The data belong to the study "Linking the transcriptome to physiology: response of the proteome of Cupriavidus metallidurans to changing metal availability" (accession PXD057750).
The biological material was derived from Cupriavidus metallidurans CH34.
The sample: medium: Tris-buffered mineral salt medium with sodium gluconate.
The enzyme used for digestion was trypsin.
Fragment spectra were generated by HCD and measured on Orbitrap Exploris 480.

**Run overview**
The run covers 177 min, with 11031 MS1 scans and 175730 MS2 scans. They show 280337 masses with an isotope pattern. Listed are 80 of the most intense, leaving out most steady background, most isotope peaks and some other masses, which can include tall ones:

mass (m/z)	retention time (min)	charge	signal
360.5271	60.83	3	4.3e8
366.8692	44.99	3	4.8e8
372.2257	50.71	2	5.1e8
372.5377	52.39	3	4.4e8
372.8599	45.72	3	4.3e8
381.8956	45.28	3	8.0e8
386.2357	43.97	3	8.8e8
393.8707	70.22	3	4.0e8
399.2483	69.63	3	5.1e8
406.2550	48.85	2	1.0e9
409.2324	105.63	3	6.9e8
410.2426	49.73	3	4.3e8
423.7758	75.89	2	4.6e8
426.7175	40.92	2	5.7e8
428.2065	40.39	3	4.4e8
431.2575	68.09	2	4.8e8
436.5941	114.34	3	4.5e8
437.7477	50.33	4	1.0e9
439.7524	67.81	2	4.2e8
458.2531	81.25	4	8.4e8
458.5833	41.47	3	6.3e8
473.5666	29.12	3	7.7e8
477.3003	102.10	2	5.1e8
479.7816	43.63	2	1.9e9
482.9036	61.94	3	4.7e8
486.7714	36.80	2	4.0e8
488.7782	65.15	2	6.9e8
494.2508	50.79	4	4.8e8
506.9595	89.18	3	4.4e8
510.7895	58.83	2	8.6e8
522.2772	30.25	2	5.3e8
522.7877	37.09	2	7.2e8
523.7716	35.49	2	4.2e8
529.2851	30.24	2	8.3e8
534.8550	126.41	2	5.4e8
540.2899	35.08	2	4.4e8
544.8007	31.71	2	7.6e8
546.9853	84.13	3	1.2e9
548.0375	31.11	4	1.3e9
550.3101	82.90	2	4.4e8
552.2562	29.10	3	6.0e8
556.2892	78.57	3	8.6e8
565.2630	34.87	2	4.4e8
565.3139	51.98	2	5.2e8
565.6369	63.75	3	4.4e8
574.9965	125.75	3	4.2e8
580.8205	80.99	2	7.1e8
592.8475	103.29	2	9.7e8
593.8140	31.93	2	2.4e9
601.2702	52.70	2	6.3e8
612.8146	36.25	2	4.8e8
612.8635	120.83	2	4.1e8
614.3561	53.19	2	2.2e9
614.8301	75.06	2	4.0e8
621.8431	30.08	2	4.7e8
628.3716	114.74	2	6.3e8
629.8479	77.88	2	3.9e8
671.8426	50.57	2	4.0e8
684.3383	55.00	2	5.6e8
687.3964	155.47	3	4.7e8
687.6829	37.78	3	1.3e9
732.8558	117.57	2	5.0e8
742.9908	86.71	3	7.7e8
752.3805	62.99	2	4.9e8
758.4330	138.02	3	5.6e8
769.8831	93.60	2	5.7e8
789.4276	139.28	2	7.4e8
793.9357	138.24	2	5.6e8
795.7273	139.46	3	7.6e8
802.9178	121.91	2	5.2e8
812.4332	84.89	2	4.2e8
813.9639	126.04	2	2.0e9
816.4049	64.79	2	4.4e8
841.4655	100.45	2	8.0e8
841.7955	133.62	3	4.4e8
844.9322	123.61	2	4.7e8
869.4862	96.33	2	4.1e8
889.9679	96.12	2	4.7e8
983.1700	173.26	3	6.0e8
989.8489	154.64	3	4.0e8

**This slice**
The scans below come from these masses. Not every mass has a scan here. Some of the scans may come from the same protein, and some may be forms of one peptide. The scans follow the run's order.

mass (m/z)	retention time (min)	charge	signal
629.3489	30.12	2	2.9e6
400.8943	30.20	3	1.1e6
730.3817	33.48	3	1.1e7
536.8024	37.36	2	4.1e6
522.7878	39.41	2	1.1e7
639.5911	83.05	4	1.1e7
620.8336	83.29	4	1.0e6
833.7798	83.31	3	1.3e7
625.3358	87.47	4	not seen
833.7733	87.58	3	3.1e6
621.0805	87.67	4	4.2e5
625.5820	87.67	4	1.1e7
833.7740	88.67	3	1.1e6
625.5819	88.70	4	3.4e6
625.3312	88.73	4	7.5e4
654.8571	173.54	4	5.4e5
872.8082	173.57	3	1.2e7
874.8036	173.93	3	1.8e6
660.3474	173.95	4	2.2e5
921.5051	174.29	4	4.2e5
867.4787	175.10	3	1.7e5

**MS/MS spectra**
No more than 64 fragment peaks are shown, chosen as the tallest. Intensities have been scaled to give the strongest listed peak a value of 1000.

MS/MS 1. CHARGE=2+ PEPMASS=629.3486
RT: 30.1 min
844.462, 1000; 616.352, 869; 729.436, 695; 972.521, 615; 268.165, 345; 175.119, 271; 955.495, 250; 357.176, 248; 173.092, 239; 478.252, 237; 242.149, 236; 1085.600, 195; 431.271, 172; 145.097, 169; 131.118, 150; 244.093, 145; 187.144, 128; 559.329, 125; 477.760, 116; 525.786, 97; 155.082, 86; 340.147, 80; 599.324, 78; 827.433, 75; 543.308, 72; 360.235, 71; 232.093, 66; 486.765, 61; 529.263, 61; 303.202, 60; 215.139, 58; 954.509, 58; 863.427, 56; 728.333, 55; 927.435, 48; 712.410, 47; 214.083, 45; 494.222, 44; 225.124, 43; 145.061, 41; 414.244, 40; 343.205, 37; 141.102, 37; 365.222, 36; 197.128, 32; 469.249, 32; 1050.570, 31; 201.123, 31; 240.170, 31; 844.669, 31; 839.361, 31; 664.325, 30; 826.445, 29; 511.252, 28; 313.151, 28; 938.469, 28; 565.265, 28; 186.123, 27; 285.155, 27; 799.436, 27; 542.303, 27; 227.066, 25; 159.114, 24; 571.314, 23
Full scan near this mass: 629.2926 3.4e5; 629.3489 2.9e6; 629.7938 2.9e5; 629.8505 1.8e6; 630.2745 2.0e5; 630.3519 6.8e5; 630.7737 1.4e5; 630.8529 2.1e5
Assignment: ATLQDLGQAK(+57.02)R
Assignment confidence: strong
From: Chaperonin GroEL (groEL, Q1LQS4)
Ion assignments: y7 = 844.462 | y5 = 616.352 | y6 = 729.436 | y8 = 972.521 | b3-H2O = 268.165 | y1 = 175.119 | y8-NH3 = 955.495 | internal LQD = 357.176 | b2 = 173.092 | y8-NH3++ = 478.252 | internal LQ = 242.149 | y9 = 1085.600 | y3 = 431.271 | a2 = 145.097 | internal QD = 244.093 | internal TL-CO = 187.144 | y4 = 559.329 | y8-H2O++ = 477.760 | b2-H2O = 155.082 | y5-NH3 = 599.324 | b8 = 827.433 | y9++ = 543.308 | y2 = 360.235 | y8++ = 486.765 | b5 = 529.263 | internal TL = 215.139 | y8-H2O = 954.509 | y6-NH3 = 712.410 | y3-NH3 = 414.244 | y2-NH3 = 343.205 | y6++ = 365.222 | internal TL-H2O = 197.128 | y7-H2O = 826.445 | b5-H2O = 511.252

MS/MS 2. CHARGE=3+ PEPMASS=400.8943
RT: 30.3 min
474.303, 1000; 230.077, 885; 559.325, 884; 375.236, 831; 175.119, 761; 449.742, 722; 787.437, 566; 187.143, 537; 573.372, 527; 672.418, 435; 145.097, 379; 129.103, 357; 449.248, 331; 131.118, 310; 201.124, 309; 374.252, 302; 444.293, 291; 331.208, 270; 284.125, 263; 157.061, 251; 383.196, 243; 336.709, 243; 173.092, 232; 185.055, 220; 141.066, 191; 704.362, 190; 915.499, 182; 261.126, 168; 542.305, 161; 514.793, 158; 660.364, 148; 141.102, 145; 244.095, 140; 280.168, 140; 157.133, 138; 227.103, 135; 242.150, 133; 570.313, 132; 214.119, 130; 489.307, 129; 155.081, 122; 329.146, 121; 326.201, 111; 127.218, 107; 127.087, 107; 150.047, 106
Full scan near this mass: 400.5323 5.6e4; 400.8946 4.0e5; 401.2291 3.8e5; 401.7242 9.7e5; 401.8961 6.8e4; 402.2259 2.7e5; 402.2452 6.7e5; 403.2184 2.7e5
Relative to scan 1, this peptide measures about 57.02 Da lighter. Recurring here: scan 1's b2 and y1. Shifted by that mass, divided by the ion's charge: scan 1's y3 to 374.252, y5 to 559.325, y6 to 672.418, y6++ to 336.709, y7 to 787.437.
Assignment: ATLQDLGQAKR
Assignment confidence: very strong
From: Chaperonin GroEL (groEL, Q1LQS4)
Ion assignments: y5 = 559.325 | y1 = 175.119 | y8-NH3++ = 449.742 | y7 = 787.437 | y6 = 672.418 | a2 = 145.097 | y8-H2O++ = 449.248 | y3 = 374.252 | y6++ = 336.709 | b2 = 173.092 | y8 = 915.499 | y5-NH3 = 542.305 | y9++ = 514.793 | y5++ = 280.168 | b2-H2O = 155.081

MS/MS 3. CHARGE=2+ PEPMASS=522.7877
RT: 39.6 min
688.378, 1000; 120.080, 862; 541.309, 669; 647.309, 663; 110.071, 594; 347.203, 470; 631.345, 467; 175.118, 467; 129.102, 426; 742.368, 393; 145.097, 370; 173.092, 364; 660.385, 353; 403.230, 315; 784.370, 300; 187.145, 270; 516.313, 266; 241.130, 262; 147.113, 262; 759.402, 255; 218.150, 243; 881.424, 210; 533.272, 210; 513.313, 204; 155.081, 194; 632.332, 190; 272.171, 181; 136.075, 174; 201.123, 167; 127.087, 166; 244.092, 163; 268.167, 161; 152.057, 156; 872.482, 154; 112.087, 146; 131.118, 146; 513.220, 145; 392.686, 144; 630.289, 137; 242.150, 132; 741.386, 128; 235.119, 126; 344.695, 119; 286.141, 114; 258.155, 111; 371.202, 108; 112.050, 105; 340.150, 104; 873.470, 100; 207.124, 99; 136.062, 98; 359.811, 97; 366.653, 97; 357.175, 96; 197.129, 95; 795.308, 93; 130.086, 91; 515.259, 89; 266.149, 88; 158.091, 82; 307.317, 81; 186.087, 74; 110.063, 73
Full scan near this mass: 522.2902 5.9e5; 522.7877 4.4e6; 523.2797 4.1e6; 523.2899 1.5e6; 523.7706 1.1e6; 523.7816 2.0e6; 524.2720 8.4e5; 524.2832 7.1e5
Compared with scan 2, this peptide measures about 156.10 Da lighter. The peaks in common include that scan's b2. Shifted by that mass: that scan's y3 to 218.150 (y2 here), y5 to 403.230 (y4 here), y6 to 516.313 (y5 here), y7 to 631.345 (y6 here), y8 to 759.402 (y7 here).
Assignment: ATLQDLGQAK
Assignment confidence: very strong
From: Chaperonin GroEL (groEL, Q1LQS4)
Ion assignments: y6 = 631.345 | y1-H2O = 129.102 | y7-NH3 = 742.368 | a2 = 145.097 | b2 = 173.092 | y4 = 403.230 | y5 = 516.313 | y1 = 147.113 | y7 = 759.402 | y2 = 218.150 | b2-H2O = 155.081 | y2-NH3 = 201.123 | b3-H2O = 268.167 | y8 = 872.482 | y7-H2O = 741.386 | internal DLG = 286.141 | y7-H2O++ = 371.202 | internal LQD = 357.175 | y1-NH3 = 130.086

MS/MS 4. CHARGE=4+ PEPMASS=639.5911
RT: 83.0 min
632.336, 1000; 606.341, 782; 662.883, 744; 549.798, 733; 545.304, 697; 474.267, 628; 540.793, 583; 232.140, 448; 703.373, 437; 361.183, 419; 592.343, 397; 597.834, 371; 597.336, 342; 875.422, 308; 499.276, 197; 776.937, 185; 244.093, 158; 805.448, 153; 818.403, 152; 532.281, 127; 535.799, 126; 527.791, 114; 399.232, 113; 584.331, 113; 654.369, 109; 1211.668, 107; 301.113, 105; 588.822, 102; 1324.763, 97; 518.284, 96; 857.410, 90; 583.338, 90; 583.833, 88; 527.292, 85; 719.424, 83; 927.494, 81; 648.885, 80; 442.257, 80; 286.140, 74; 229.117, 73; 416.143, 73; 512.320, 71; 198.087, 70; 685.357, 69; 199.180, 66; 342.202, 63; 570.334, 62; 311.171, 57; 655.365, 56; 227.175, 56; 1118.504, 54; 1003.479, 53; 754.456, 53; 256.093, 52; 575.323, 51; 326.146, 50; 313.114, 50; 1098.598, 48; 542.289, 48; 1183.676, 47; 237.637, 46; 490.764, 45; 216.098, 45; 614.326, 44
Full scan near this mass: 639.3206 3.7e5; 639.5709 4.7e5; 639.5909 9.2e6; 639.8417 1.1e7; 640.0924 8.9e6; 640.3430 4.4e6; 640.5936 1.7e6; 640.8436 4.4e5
Assignment: RIEIGK(+57.02)ENTIIIDGAGDASAIEGR
Assignment confidence: moderate
From: Chaperonin GroEL (groEL, Q1LQS4), if the peptide is right
Ion assignments: y6 = 632.336 | b10++ = 606.341 | b11++ = 662.883 | b9++ = 549.798 | y5 = 545.304 | y4 = 474.267 | b9-H2O++ = 540.793 | y2 = 232.140 | y7 = 703.373 | y3 = 361.183 | b10-H2O++ isotope = 597.834 | b10-H2O++ = 597.336 | y9 = 875.422 | b8++ = 499.276 | b13++ = 776.937 | internal EN = 244.093 | b14++ = 805.448 | y8 = 818.403 | b3 = 399.232 | b11-NH3++ = 654.369 | b10 = 1211.668 | internal DGAG = 301.113 | b11 = 1324.763 | y9-H2O = 857.410 | y5-H2O = 527.292 | b12++ = 719.424 | b7++ = 442.257 | internal IDG = 286.140 | internal ID = 229.117 | b4 = 512.320 | internal NT-H2O = 198.087 | y7-H2O = 685.357 | internal II-CO = 199.180 | internal IID = 342.202 | internal II = 227.175 | y12 = 1118.504 | y11 = 1003.479 | b6 = 754.456 | b9 = 1098.598 | a10 = 1183.676 | y4++ = 237.637 | b8-NH3++ = 490.764 | internal NT = 216.098 | y6-H2O = 614.326

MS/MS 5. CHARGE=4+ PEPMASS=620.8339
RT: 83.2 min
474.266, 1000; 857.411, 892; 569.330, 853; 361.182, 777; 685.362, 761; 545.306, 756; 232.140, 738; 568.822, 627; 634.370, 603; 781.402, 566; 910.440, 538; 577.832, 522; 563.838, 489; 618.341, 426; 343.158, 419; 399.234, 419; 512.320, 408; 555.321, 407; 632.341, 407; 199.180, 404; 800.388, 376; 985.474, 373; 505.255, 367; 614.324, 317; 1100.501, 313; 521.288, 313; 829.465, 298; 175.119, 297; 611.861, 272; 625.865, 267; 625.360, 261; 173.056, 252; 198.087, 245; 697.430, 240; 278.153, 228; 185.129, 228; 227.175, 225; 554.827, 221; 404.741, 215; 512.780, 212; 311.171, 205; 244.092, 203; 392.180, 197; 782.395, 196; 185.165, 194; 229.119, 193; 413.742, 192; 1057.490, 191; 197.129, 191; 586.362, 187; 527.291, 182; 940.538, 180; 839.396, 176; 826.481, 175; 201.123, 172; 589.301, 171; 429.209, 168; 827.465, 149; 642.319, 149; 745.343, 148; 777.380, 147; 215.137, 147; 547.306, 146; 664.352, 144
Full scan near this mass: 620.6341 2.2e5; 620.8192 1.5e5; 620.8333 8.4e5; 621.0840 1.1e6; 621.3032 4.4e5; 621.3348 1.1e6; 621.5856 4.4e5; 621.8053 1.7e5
Assignment: RIEIGKENTIIIDGAGDAS(-18.01)AIEGR
Assignment confidence: moderate
Lower-ranked matches: RIEIGKENTIIIDGAGD(-18.01)ASAIEGR (very weak)
Localization is not certain.
From: Chaperonin GroEL (groEL, Q1LQS4)
Ion assignments (top candidate): y4 = 474.266 | y9 = 857.411 | y3 = 361.182 | y7 = 685.362 | y5 = 545.306 | y2 = 232.140 | b10-H2O++ = 568.822 | b11++ = 634.370 | y10-H2O = 910.440 | b10++ = 577.832 | b3 = 399.234 | b4 = 512.320 | internal II-CO = 199.180 | y8 = 800.388 | y11 = 985.474 | y6 = 614.324 | y12 = 1100.501 | b9++ = 521.288 | y1 = 175.119 | b11-NH3++ = 625.865 | b11-H2O++ = 625.360 | internal DG = 173.056 | b6 = 697.430 | internal AI = 185.129 | internal II = 227.175 | b7-H2O++ = 404.741 | b9-NH3++ = 512.780 | internal EN = 244.092 | y8-NH3++ = 392.180 | internal ID = 229.119 | b7++ = 413.742 | internal TI-H2O = 197.129 | y5-H2O = 527.291 | y9-H2O = 839.396 | b7 = 826.481 | internal ID-CO = 201.123 | y9++ = 429.209 | internal TI = 215.137

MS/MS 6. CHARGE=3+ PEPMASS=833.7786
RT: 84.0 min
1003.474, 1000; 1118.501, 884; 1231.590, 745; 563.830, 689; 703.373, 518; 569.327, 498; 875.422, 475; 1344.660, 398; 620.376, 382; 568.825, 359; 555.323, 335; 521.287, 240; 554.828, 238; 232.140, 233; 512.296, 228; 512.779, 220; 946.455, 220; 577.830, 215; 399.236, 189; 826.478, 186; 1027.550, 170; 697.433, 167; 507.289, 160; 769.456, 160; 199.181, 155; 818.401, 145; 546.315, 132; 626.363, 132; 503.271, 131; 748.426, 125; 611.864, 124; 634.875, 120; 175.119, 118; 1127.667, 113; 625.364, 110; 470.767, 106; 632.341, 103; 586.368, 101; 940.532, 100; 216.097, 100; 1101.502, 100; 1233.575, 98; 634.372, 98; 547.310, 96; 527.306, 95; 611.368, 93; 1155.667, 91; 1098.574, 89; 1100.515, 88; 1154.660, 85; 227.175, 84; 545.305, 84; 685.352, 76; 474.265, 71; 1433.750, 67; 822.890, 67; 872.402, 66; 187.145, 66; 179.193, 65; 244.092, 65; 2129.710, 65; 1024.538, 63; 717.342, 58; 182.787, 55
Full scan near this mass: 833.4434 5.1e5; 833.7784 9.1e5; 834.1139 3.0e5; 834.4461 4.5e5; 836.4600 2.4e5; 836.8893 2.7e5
Assignment: RIEIGKENTIIIDGAGDASAIEGR at M+1
Assignment confidence: very strong
From: Chaperonin GroEL (groEL, Q1LQS4)
Ion assignments: y11 = 1003.474 | y12 = 1118.501 | y13 = 1231.590 | y7 = 703.373 | b10-H2O++ isotope = 569.327 | y9 = 875.422 | y14 = 1344.660 | b10-H2O++ = 568.825 | b9++ = 521.287 | y2 = 232.140 | b9-NH3++ = 512.779 | y10 = 946.455 | b10++ = 577.830 | b3 = 399.236 | b7 = 826.478 | b6 = 697.433 | internal II-CO = 199.181 | y8 = 818.401 | b13++ = 748.426 | b11++ isotope = 634.875 | y1 = 175.119 | b11-H2O++ = 625.364 | b8++ = 470.767 | y6 = 632.341 | b8 = 940.532 | internal NT = 216.097 | b11++ = 634.372 | b10 isotope = 1155.667 | b10 = 1154.660 | internal II = 227.175 | y5 = 545.305 | y7-H2O = 685.352 | y4 = 474.265 | internal EN = 244.092 | b9-NH3 = 1024.538

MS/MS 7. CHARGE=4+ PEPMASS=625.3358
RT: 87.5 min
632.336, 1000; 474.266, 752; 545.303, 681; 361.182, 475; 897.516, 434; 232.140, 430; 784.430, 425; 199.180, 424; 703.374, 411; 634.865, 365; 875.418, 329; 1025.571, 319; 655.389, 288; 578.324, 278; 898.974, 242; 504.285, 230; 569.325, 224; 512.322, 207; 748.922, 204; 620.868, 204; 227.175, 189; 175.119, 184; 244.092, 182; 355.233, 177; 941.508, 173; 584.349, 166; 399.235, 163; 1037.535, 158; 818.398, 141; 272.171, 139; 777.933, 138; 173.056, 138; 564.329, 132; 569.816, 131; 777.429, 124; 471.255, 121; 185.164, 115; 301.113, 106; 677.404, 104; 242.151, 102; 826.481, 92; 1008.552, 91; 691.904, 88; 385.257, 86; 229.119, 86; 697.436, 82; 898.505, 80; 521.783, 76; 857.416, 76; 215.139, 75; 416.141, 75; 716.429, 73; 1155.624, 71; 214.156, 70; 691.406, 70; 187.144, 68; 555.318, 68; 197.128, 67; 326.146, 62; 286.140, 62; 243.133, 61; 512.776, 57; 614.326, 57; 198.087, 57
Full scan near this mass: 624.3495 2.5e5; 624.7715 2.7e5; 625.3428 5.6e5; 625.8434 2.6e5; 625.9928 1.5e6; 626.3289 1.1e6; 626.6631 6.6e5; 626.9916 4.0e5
Assignment: RIEIGKENTIIIDGAGDASAIEGR
Assignment confidence: very strong
From: Chaperonin GroEL (groEL, Q1LQS4)
Ion assignments: y6 = 632.336 | y4 = 474.266 | y5 = 545.303 | y3 = 361.182 | y2 = 232.140 | internal II-CO = 199.180 | y7 = 703.374 | y9 = 875.418 | b4 = 512.322 | internal II = 227.175 | y1 = 175.119 | internal EN = 244.092 | b3 = 399.235 | y8 = 818.398 | internal DG = 173.056 | internal DGAG = 301.113 | b7 = 826.481 | internal ID = 229.119 | b6 = 697.436 | y9-H2O = 857.416 | internal TI = 215.139 | internal TI-CO = 187.144 | internal TI-H2O = 197.128 | internal IDG = 286.140 | internal IE = 243.133 | b9-NH3++ = 512.776 | y6-H2O = 614.326

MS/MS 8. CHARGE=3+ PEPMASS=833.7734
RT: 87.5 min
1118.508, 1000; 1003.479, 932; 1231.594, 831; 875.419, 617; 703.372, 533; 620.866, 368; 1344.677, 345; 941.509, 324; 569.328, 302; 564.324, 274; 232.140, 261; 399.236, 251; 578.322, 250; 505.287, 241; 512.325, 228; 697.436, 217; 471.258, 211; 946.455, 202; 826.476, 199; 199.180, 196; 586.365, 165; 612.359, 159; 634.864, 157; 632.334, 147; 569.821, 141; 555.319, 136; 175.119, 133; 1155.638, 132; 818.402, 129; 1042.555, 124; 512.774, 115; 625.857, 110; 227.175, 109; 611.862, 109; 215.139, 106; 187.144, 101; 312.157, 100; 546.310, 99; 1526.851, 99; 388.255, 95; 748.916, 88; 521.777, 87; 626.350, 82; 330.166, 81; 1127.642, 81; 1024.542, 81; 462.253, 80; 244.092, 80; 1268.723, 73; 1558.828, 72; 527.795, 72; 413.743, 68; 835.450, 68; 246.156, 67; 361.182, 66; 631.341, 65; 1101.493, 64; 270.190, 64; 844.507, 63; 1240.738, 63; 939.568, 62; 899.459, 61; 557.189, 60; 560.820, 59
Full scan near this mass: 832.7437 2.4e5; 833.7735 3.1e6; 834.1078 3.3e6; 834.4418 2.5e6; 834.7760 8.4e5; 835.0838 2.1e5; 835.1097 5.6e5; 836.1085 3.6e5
Relative to scan 7, the neutral mass is about 0.98 Da heavier. The peaks in common include scan 7's b7, y1, y2, y3, y6, y7, y8 and y9.
Assignment: RIEIGKEN(+0.98)TIIIDGAGDASAIEGR
Assignment confidence: very strong
From: Chaperonin GroEL (groEL, Q1LQS4)
Ion assignments: y12 = 1118.508 | y11 = 1003.479 | y13 = 1231.594 | y9 = 875.419 | y7 = 703.372 | y14 = 1344.677 | b8 = 941.509 | y2 = 232.140 | b3 = 399.236 | b10++ = 578.322 | b4 = 512.325 | b6 = 697.436 | b8++ = 471.258 | y10 = 946.455 | b7 = 826.476 | internal II-CO = 199.180 | b11++ = 634.864 | y6 = 632.334 | y1 = 175.119 | b10 = 1155.638 | y8 = 818.402 | b9 = 1042.555 | b9-H2O++ = 512.774 | b11-H2O++ = 625.857 | internal II = 227.175 | internal TI = 215.139 | internal TI-CO = 187.144 | internal N(+0.98)TI-H2O = 312.157 | b13++ = 748.916 | b9++ = 521.777 | b11-NH3++ = 626.350 | internal N(+0.98)TI = 330.166 | a10 = 1127.642 | b9-H2O = 1024.542 | b8-H2O++ = 462.253 | internal DGA = 244.092 | b11 = 1268.723 | y16 = 1558.828 | b7++ = 413.743 | y3 = 361.182 | y12-NH3 = 1101.493 | b2 = 270.190

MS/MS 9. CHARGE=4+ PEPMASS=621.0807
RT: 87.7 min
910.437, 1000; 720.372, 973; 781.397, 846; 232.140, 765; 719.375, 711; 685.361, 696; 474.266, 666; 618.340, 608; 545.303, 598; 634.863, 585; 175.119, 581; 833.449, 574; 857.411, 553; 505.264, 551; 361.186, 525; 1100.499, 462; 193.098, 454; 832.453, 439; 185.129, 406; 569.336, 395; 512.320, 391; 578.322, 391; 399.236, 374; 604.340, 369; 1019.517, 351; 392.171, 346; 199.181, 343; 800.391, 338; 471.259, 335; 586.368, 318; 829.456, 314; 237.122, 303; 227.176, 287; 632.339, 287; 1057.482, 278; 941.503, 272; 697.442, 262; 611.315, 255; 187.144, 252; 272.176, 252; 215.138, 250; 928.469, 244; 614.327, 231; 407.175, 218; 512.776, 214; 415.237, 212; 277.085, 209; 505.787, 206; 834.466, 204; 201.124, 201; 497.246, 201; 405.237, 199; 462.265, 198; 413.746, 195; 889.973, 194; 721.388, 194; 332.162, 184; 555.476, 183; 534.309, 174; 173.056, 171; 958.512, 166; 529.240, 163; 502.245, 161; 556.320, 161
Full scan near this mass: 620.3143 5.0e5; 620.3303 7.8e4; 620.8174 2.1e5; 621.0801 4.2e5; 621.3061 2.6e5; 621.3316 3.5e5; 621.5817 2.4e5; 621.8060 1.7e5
Compared with scan 7, the neutral mass is about 17.02 Da lighter. The peaks in common include that scan's b4, b6, y1, y2, y3, y4, y5 and y6.
Assignment: RIEIGKEN(-17.03)TIIIDGAGDASAIEGR
Assignment confidence: moderate
From: Chaperonin GroEL (groEL, Q1LQS4), if the peptide is right
Ion assignments: y15-H2O++ = 720.372 | y2 = 232.140 | y7-H2O = 685.361 | y4 = 474.266 | y5 = 545.303 | y1 = 175.119 | y9-H2O = 857.411 | y3 = 361.186 | y12-H2O = 1100.499 | b16++ = 832.453 | internal AI = 185.129 | b5 = 569.336 | b4 = 512.320 | b3 = 399.236 | internal II-CO = 199.181 | y8-H2O = 800.391 | internal II = 227.176 | y6 = 632.339 | b6 = 697.442 | internal TI-CO = 187.144 | internal TI = 215.138 | y6-H2O = 614.327 | b9++ = 512.776 | b7-NH3++ = 405.237 | b7++ = 413.746 | b17++ = 889.973 | internal DG = 173.056 | y11++ = 502.245

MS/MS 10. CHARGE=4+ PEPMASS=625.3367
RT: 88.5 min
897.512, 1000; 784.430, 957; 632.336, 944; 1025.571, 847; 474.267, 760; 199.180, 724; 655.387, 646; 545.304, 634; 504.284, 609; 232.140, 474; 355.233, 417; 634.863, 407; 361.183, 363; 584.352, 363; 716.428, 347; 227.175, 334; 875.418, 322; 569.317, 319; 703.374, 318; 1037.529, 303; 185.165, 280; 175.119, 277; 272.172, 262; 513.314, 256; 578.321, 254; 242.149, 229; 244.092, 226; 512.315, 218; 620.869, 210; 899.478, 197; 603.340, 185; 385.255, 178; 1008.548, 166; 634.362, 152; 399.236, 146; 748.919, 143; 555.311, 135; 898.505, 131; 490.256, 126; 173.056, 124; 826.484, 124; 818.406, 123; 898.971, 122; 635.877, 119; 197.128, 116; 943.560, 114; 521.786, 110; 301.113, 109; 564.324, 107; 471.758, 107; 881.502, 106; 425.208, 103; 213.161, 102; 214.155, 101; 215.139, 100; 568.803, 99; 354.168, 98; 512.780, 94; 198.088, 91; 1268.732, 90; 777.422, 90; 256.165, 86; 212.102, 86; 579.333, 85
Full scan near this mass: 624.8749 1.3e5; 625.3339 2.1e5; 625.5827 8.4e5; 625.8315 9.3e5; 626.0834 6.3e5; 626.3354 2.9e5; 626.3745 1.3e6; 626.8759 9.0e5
Same precursor as scan 7. Recurring here: scan 7's y2, y3, y4, y5, y6, y7, y8 and y9.
Assignment: RIEIGKENTIIIDGAGDASAIEGR
Assignment confidence: very strong
From: Chaperonin GroEL (groEL, Q1LQS4)
Ion assignments: y6 = 632.336 | y4 = 474.267 | y5 = 545.304 | y2 = 232.140 | y3 = 361.183 | y9 = 875.418 | b10-NH3++ = 569.317 | y7 = 703.374 | y1 = 175.119 | internal DGA = 244.092 | b4 = 512.315 | b3 = 399.236 | b7 = 826.484 | y8 = 818.406 | internal DGAG = 301.113 | b9-NH3++ = 512.780

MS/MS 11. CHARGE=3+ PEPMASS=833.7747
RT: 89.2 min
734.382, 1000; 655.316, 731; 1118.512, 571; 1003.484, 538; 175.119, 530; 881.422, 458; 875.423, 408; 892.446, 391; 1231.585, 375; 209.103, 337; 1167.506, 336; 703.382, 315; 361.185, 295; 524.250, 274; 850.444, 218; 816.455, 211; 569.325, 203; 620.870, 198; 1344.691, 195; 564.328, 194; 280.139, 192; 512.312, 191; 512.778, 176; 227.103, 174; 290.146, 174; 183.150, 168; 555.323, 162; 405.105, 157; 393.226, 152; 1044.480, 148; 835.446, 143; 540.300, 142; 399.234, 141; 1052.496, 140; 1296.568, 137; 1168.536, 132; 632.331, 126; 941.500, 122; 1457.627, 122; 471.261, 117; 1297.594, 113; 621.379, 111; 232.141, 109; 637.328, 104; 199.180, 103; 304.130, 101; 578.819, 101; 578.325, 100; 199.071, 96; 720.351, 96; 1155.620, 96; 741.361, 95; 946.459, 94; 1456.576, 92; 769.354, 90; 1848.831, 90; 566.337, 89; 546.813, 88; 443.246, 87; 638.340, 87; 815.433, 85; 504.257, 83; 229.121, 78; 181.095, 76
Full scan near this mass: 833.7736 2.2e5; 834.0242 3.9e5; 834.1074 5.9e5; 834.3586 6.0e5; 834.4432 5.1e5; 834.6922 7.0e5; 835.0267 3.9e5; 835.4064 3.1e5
Same precursor as scan 8, but 2 min later. The peaks in common include that scan's y6, y7, y9, y10, y11, y12, y13 and y14.
Assignment: RIEIGKEN(+0.98)TIIIDGAGDASAIEGR
Assignment confidence: strong
From: Chaperonin GroEL (groEL, Q1LQS4)
Ion assignments: y12 = 1118.512 | y11 = 1003.484 | y1 = 175.119 | y9 = 875.423 | y13 = 1231.585 | y7 = 703.382 | y3 = 361.185 | b10-H2O++ = 569.325 | y14 = 1344.691 | b4 = 512.312 | b9-H2O++ = 512.778 | b3 = 399.234 | y6 = 632.331 | b8 = 941.500 | b8++ = 471.261 | y2 = 232.141 | b10++ = 578.325 | b10 = 1155.620 | y10 = 946.459 | y4-NH3++ = 229.121 | y3++ = 181.095

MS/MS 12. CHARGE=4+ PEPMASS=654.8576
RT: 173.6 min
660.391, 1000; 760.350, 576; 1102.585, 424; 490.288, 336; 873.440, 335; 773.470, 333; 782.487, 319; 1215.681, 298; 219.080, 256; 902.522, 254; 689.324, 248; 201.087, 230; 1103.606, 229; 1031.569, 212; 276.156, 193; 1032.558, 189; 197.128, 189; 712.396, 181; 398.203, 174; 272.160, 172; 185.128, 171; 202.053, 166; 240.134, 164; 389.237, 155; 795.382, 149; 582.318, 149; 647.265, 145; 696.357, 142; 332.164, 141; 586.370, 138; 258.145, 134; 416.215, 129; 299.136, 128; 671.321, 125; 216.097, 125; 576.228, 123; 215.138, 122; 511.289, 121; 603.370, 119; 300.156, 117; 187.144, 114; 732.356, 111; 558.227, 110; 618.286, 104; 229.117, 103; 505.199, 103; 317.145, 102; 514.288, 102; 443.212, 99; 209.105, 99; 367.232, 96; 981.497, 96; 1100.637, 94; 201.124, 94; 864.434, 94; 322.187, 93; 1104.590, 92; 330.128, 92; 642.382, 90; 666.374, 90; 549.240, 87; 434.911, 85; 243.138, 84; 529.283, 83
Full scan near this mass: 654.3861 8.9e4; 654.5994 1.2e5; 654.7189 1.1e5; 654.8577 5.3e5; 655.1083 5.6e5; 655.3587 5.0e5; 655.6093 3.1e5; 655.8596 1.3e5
Assignment: AM(+15.99)LEDIAILTGGTVIAEEIGLTLEK
Assignment confidence: very strong
From: Chaperonin GroEL (groEL, Q1LQS4)
Ion assignments: y6 = 660.391 | b7 = 760.350 | y10 = 1102.585 | y4 = 490.288 | b8 = 873.440 | y7 = 773.470 | y11 = 1215.681 | b2 = 219.080 | y8 = 902.522 | b6 = 689.324 | internal AE = 201.087 | y9 = 1031.569 | y2 = 276.156 | internal LT-H2O = 197.128 | internal LTG = 272.160 | internal IA = 185.128 | y3 = 389.237 | b7-CH4SO = 696.357 | b3 = 332.164 | y2-H2O = 258.145 | internal TGG = 216.097 | b5 = 576.228 | internal LT = 215.138 | y5 = 603.370 | internal DIA = 300.156 | internal LT-CO = 187.144 | a7 = 732.356 | b5-H2O = 558.227 | internal DI = 229.117 | internal M(+15.99)LED = 505.199 | internal TGGT = 317.145 | internal IAEE = 443.212 | internal TV = 201.124 | y6-NH3++ = 322.187 | internal AEE = 330.128 | y6-H2O = 642.382

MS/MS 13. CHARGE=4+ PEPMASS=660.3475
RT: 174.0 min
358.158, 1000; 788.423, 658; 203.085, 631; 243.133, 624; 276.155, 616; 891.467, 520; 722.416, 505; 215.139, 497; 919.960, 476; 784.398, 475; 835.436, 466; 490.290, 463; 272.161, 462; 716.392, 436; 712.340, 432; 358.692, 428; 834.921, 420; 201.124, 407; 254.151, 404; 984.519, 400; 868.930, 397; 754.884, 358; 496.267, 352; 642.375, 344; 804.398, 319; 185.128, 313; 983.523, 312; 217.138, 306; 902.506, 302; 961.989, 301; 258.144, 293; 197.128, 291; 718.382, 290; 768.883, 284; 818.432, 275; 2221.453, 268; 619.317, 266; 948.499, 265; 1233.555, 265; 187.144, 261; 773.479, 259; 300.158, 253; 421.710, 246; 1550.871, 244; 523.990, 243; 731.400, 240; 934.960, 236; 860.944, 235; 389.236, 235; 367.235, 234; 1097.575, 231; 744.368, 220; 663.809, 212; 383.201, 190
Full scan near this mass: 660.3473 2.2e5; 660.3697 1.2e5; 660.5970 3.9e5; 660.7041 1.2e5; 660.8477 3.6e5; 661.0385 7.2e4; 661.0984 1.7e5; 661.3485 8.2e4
Against scan 12, this peptide measures about 21.96 Da heavier. The peaks in common include scan 12's y2, y3, y4, y7 and y8.
Assignment: AMLEDIAILTGGTVIAEEIGLTLEK and a potassium ion in place of a proton (+37.956 Da), position not fixed by the fragments
Assignment confidence: strong
From: Chaperonin GroEL (groEL, Q1LQS4)
Ion assignments: internal LED = 358.158 | b2 = 203.085 | y2 = 276.155 | y17++ = 891.467 | y15++ = 784.398 | y4 = 490.290 | internal LTG = 272.161 | y16++ = 834.921 | internal LTG-H2O = 254.151 | y6-H2O = 642.375 | y19++ = 983.523 | y8 = 902.506 | y2-H2O = 258.144 | y13-H2O++ = 718.382 | y7 = 773.479 | y3 = 389.236 | y21++ = 1097.575 | b7 = 744.368

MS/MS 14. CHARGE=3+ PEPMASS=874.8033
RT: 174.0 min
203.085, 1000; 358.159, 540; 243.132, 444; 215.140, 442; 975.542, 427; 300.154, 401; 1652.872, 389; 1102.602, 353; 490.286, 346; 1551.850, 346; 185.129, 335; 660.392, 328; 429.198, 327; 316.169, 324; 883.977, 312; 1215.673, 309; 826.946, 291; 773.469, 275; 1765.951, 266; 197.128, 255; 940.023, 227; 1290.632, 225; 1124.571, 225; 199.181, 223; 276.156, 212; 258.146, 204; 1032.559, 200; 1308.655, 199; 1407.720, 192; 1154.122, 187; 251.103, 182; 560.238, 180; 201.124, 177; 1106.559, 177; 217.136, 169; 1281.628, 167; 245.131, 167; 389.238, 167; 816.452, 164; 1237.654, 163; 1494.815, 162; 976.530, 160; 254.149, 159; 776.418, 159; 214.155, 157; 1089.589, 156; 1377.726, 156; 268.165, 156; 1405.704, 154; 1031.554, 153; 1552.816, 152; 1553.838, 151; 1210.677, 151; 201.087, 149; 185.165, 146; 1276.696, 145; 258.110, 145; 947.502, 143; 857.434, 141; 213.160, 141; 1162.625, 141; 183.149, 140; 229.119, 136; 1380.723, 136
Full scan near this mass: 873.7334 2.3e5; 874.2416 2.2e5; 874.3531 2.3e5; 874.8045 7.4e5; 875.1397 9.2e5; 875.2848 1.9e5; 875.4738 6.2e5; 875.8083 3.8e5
Assignment: none found

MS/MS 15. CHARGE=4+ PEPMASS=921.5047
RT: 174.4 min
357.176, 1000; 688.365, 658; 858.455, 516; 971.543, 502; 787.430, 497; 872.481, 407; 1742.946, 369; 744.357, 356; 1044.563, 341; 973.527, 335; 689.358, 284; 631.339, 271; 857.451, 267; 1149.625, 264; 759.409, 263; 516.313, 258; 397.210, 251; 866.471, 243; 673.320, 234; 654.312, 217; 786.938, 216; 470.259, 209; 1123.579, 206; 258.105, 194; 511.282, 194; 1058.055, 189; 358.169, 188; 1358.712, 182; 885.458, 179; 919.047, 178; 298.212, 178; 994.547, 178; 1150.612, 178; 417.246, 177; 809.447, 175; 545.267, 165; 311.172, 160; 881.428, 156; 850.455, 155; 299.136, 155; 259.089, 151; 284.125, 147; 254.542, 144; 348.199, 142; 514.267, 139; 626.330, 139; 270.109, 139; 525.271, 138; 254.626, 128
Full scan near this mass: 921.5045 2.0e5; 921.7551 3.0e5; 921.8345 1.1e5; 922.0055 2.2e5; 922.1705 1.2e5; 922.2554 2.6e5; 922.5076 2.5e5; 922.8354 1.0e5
Assignment: AMLEDIAILTGGTVIAEEIGLTLEK(+57.02)ATLQDLGQAK
Assignment confidence: weak
From: Chaperonin GroEL (groEL, Q1LQS4), if the peptide is right
Ion assignments: internal LQD = 357.176 | y8 = 872.481 | y16 = 1742.946 | b7 = 744.357 | y10 = 1044.563 | y9 = 973.527 | y6 = 631.339 | y21++ = 1149.625 | y5 = 516.313 | b6 = 673.320 | y14++ = 786.938 | internal LQDL = 470.259 | y12 = 1358.712 | internal IAI = 298.212 | y10-NH3++ = 514.267

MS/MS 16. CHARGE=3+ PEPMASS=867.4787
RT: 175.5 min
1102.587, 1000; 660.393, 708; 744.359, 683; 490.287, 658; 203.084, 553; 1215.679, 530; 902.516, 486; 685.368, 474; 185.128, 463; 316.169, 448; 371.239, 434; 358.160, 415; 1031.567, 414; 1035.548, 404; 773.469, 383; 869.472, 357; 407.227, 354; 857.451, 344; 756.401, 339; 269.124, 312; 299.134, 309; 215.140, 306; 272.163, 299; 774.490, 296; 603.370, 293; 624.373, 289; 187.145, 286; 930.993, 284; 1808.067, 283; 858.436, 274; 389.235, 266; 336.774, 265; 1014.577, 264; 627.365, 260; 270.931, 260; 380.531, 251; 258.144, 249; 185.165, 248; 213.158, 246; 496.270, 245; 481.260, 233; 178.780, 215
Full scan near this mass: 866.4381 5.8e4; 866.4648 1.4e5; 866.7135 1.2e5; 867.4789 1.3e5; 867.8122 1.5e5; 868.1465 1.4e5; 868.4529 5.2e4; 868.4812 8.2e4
Relative to scan 12, this peptide measures about 15.99 Da lighter. Shared peaks include that scan's y4, y5, y6, y7, y8, y9, y10 and y11. Shifted by that mass: that scan's b3 to 316.169, b7 to 744.359, b8 to 857.451.
Assignment: AMLEDIAILTGGTVIAEEIGLTLEK
Assignment confidence: very strong
From: Chaperonin GroEL (groEL, Q1LQS4)
Ion assignments: y10 = 1102.587 | y6 = 660.393 | b7 = 744.359 | y4 = 490.287 | b2 = 203.084 | y11 = 1215.679 | y8 = 902.516 | internal IA = 185.128 | b3 = 316.169 | internal LED = 358.160 | y9 = 1031.567 | y7 = 773.469 | b8 = 857.451 | internal LT = 215.140 | y5 = 603.370 | internal LT-CO = 187.145 | y3 = 389.235 | y2-H2O = 258.144 | internal VI-CO = 185.165 | internal VI = 213.158

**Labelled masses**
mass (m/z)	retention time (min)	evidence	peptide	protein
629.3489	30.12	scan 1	ATLQDLGQAK(+57.02)R	groEL
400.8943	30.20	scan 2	ATLQDLGQAKR	groEL
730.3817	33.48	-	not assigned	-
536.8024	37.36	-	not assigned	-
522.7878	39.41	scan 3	ATLQDLGQAK	groEL
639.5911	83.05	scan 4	RIEIGK(+57.02)ENTIIIDGAGDASAIEGR (uncertain)	groEL, if the peptide is right
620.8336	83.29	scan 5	RIEIGKENTIIIDGAGDAS(-18.01)AIEGR (site uncertain)	groEL
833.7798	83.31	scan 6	RIEIGKENTIIIDGAGDASAIEGR at M+1	groEL
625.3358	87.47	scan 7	RIEIGKENTIIIDGAGDASAIEGR	groEL
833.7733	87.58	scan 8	RIEIGKEN(+0.98)TIIIDGAGDASAIEGR	groEL
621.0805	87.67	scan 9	RIEIGKEN(-17.03)TIIIDGAGDASAIEGR (uncertain)	groEL, if the peptide is right
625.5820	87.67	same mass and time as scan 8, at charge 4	RIEIGKEN(+0.98)TIIIDGAGDASAIEGR	groEL
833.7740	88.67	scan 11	RIEIGKEN(+0.98)TIIIDGAGDASAIEGR	groEL
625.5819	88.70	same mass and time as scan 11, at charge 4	RIEIGKEN(+0.98)TIIIDGAGDASAIEGR	groEL
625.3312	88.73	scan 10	RIEIGKENTIIIDGAGDASAIEGR	groEL
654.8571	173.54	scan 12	AM(+15.99)LEDIAILTGGTVIAEEIGLTLEK	groEL
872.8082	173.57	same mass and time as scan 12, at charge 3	AM(+15.99)LEDIAILTGGTVIAEEIGLTLEK	groEL
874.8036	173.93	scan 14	not assigned	-
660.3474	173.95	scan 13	AMLEDIAILTGGTVIAEEIGLTLEK + a potassium ion in place of a proton (+37.956 Da) (site open)	groEL
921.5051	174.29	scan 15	AMLEDIAILTGGTVIAEEIGLTLEK(+57.02)ATLQDLGQAK (only a guess)	groEL, if the peptide is right
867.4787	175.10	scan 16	AMLEDIAILTGGTVIAEEIGLTLEK	groEL

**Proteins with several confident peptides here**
- Scans 1, 2, 3, 5, 6, 7, 8, 10, 11, 12, 13 and 16: 4 peptides of Chaperonin GroEL (groEL, Q1LQS4). These scans cover residues 287-345 of its 547 residues. Scans 4, 9 and 15 may belong here too.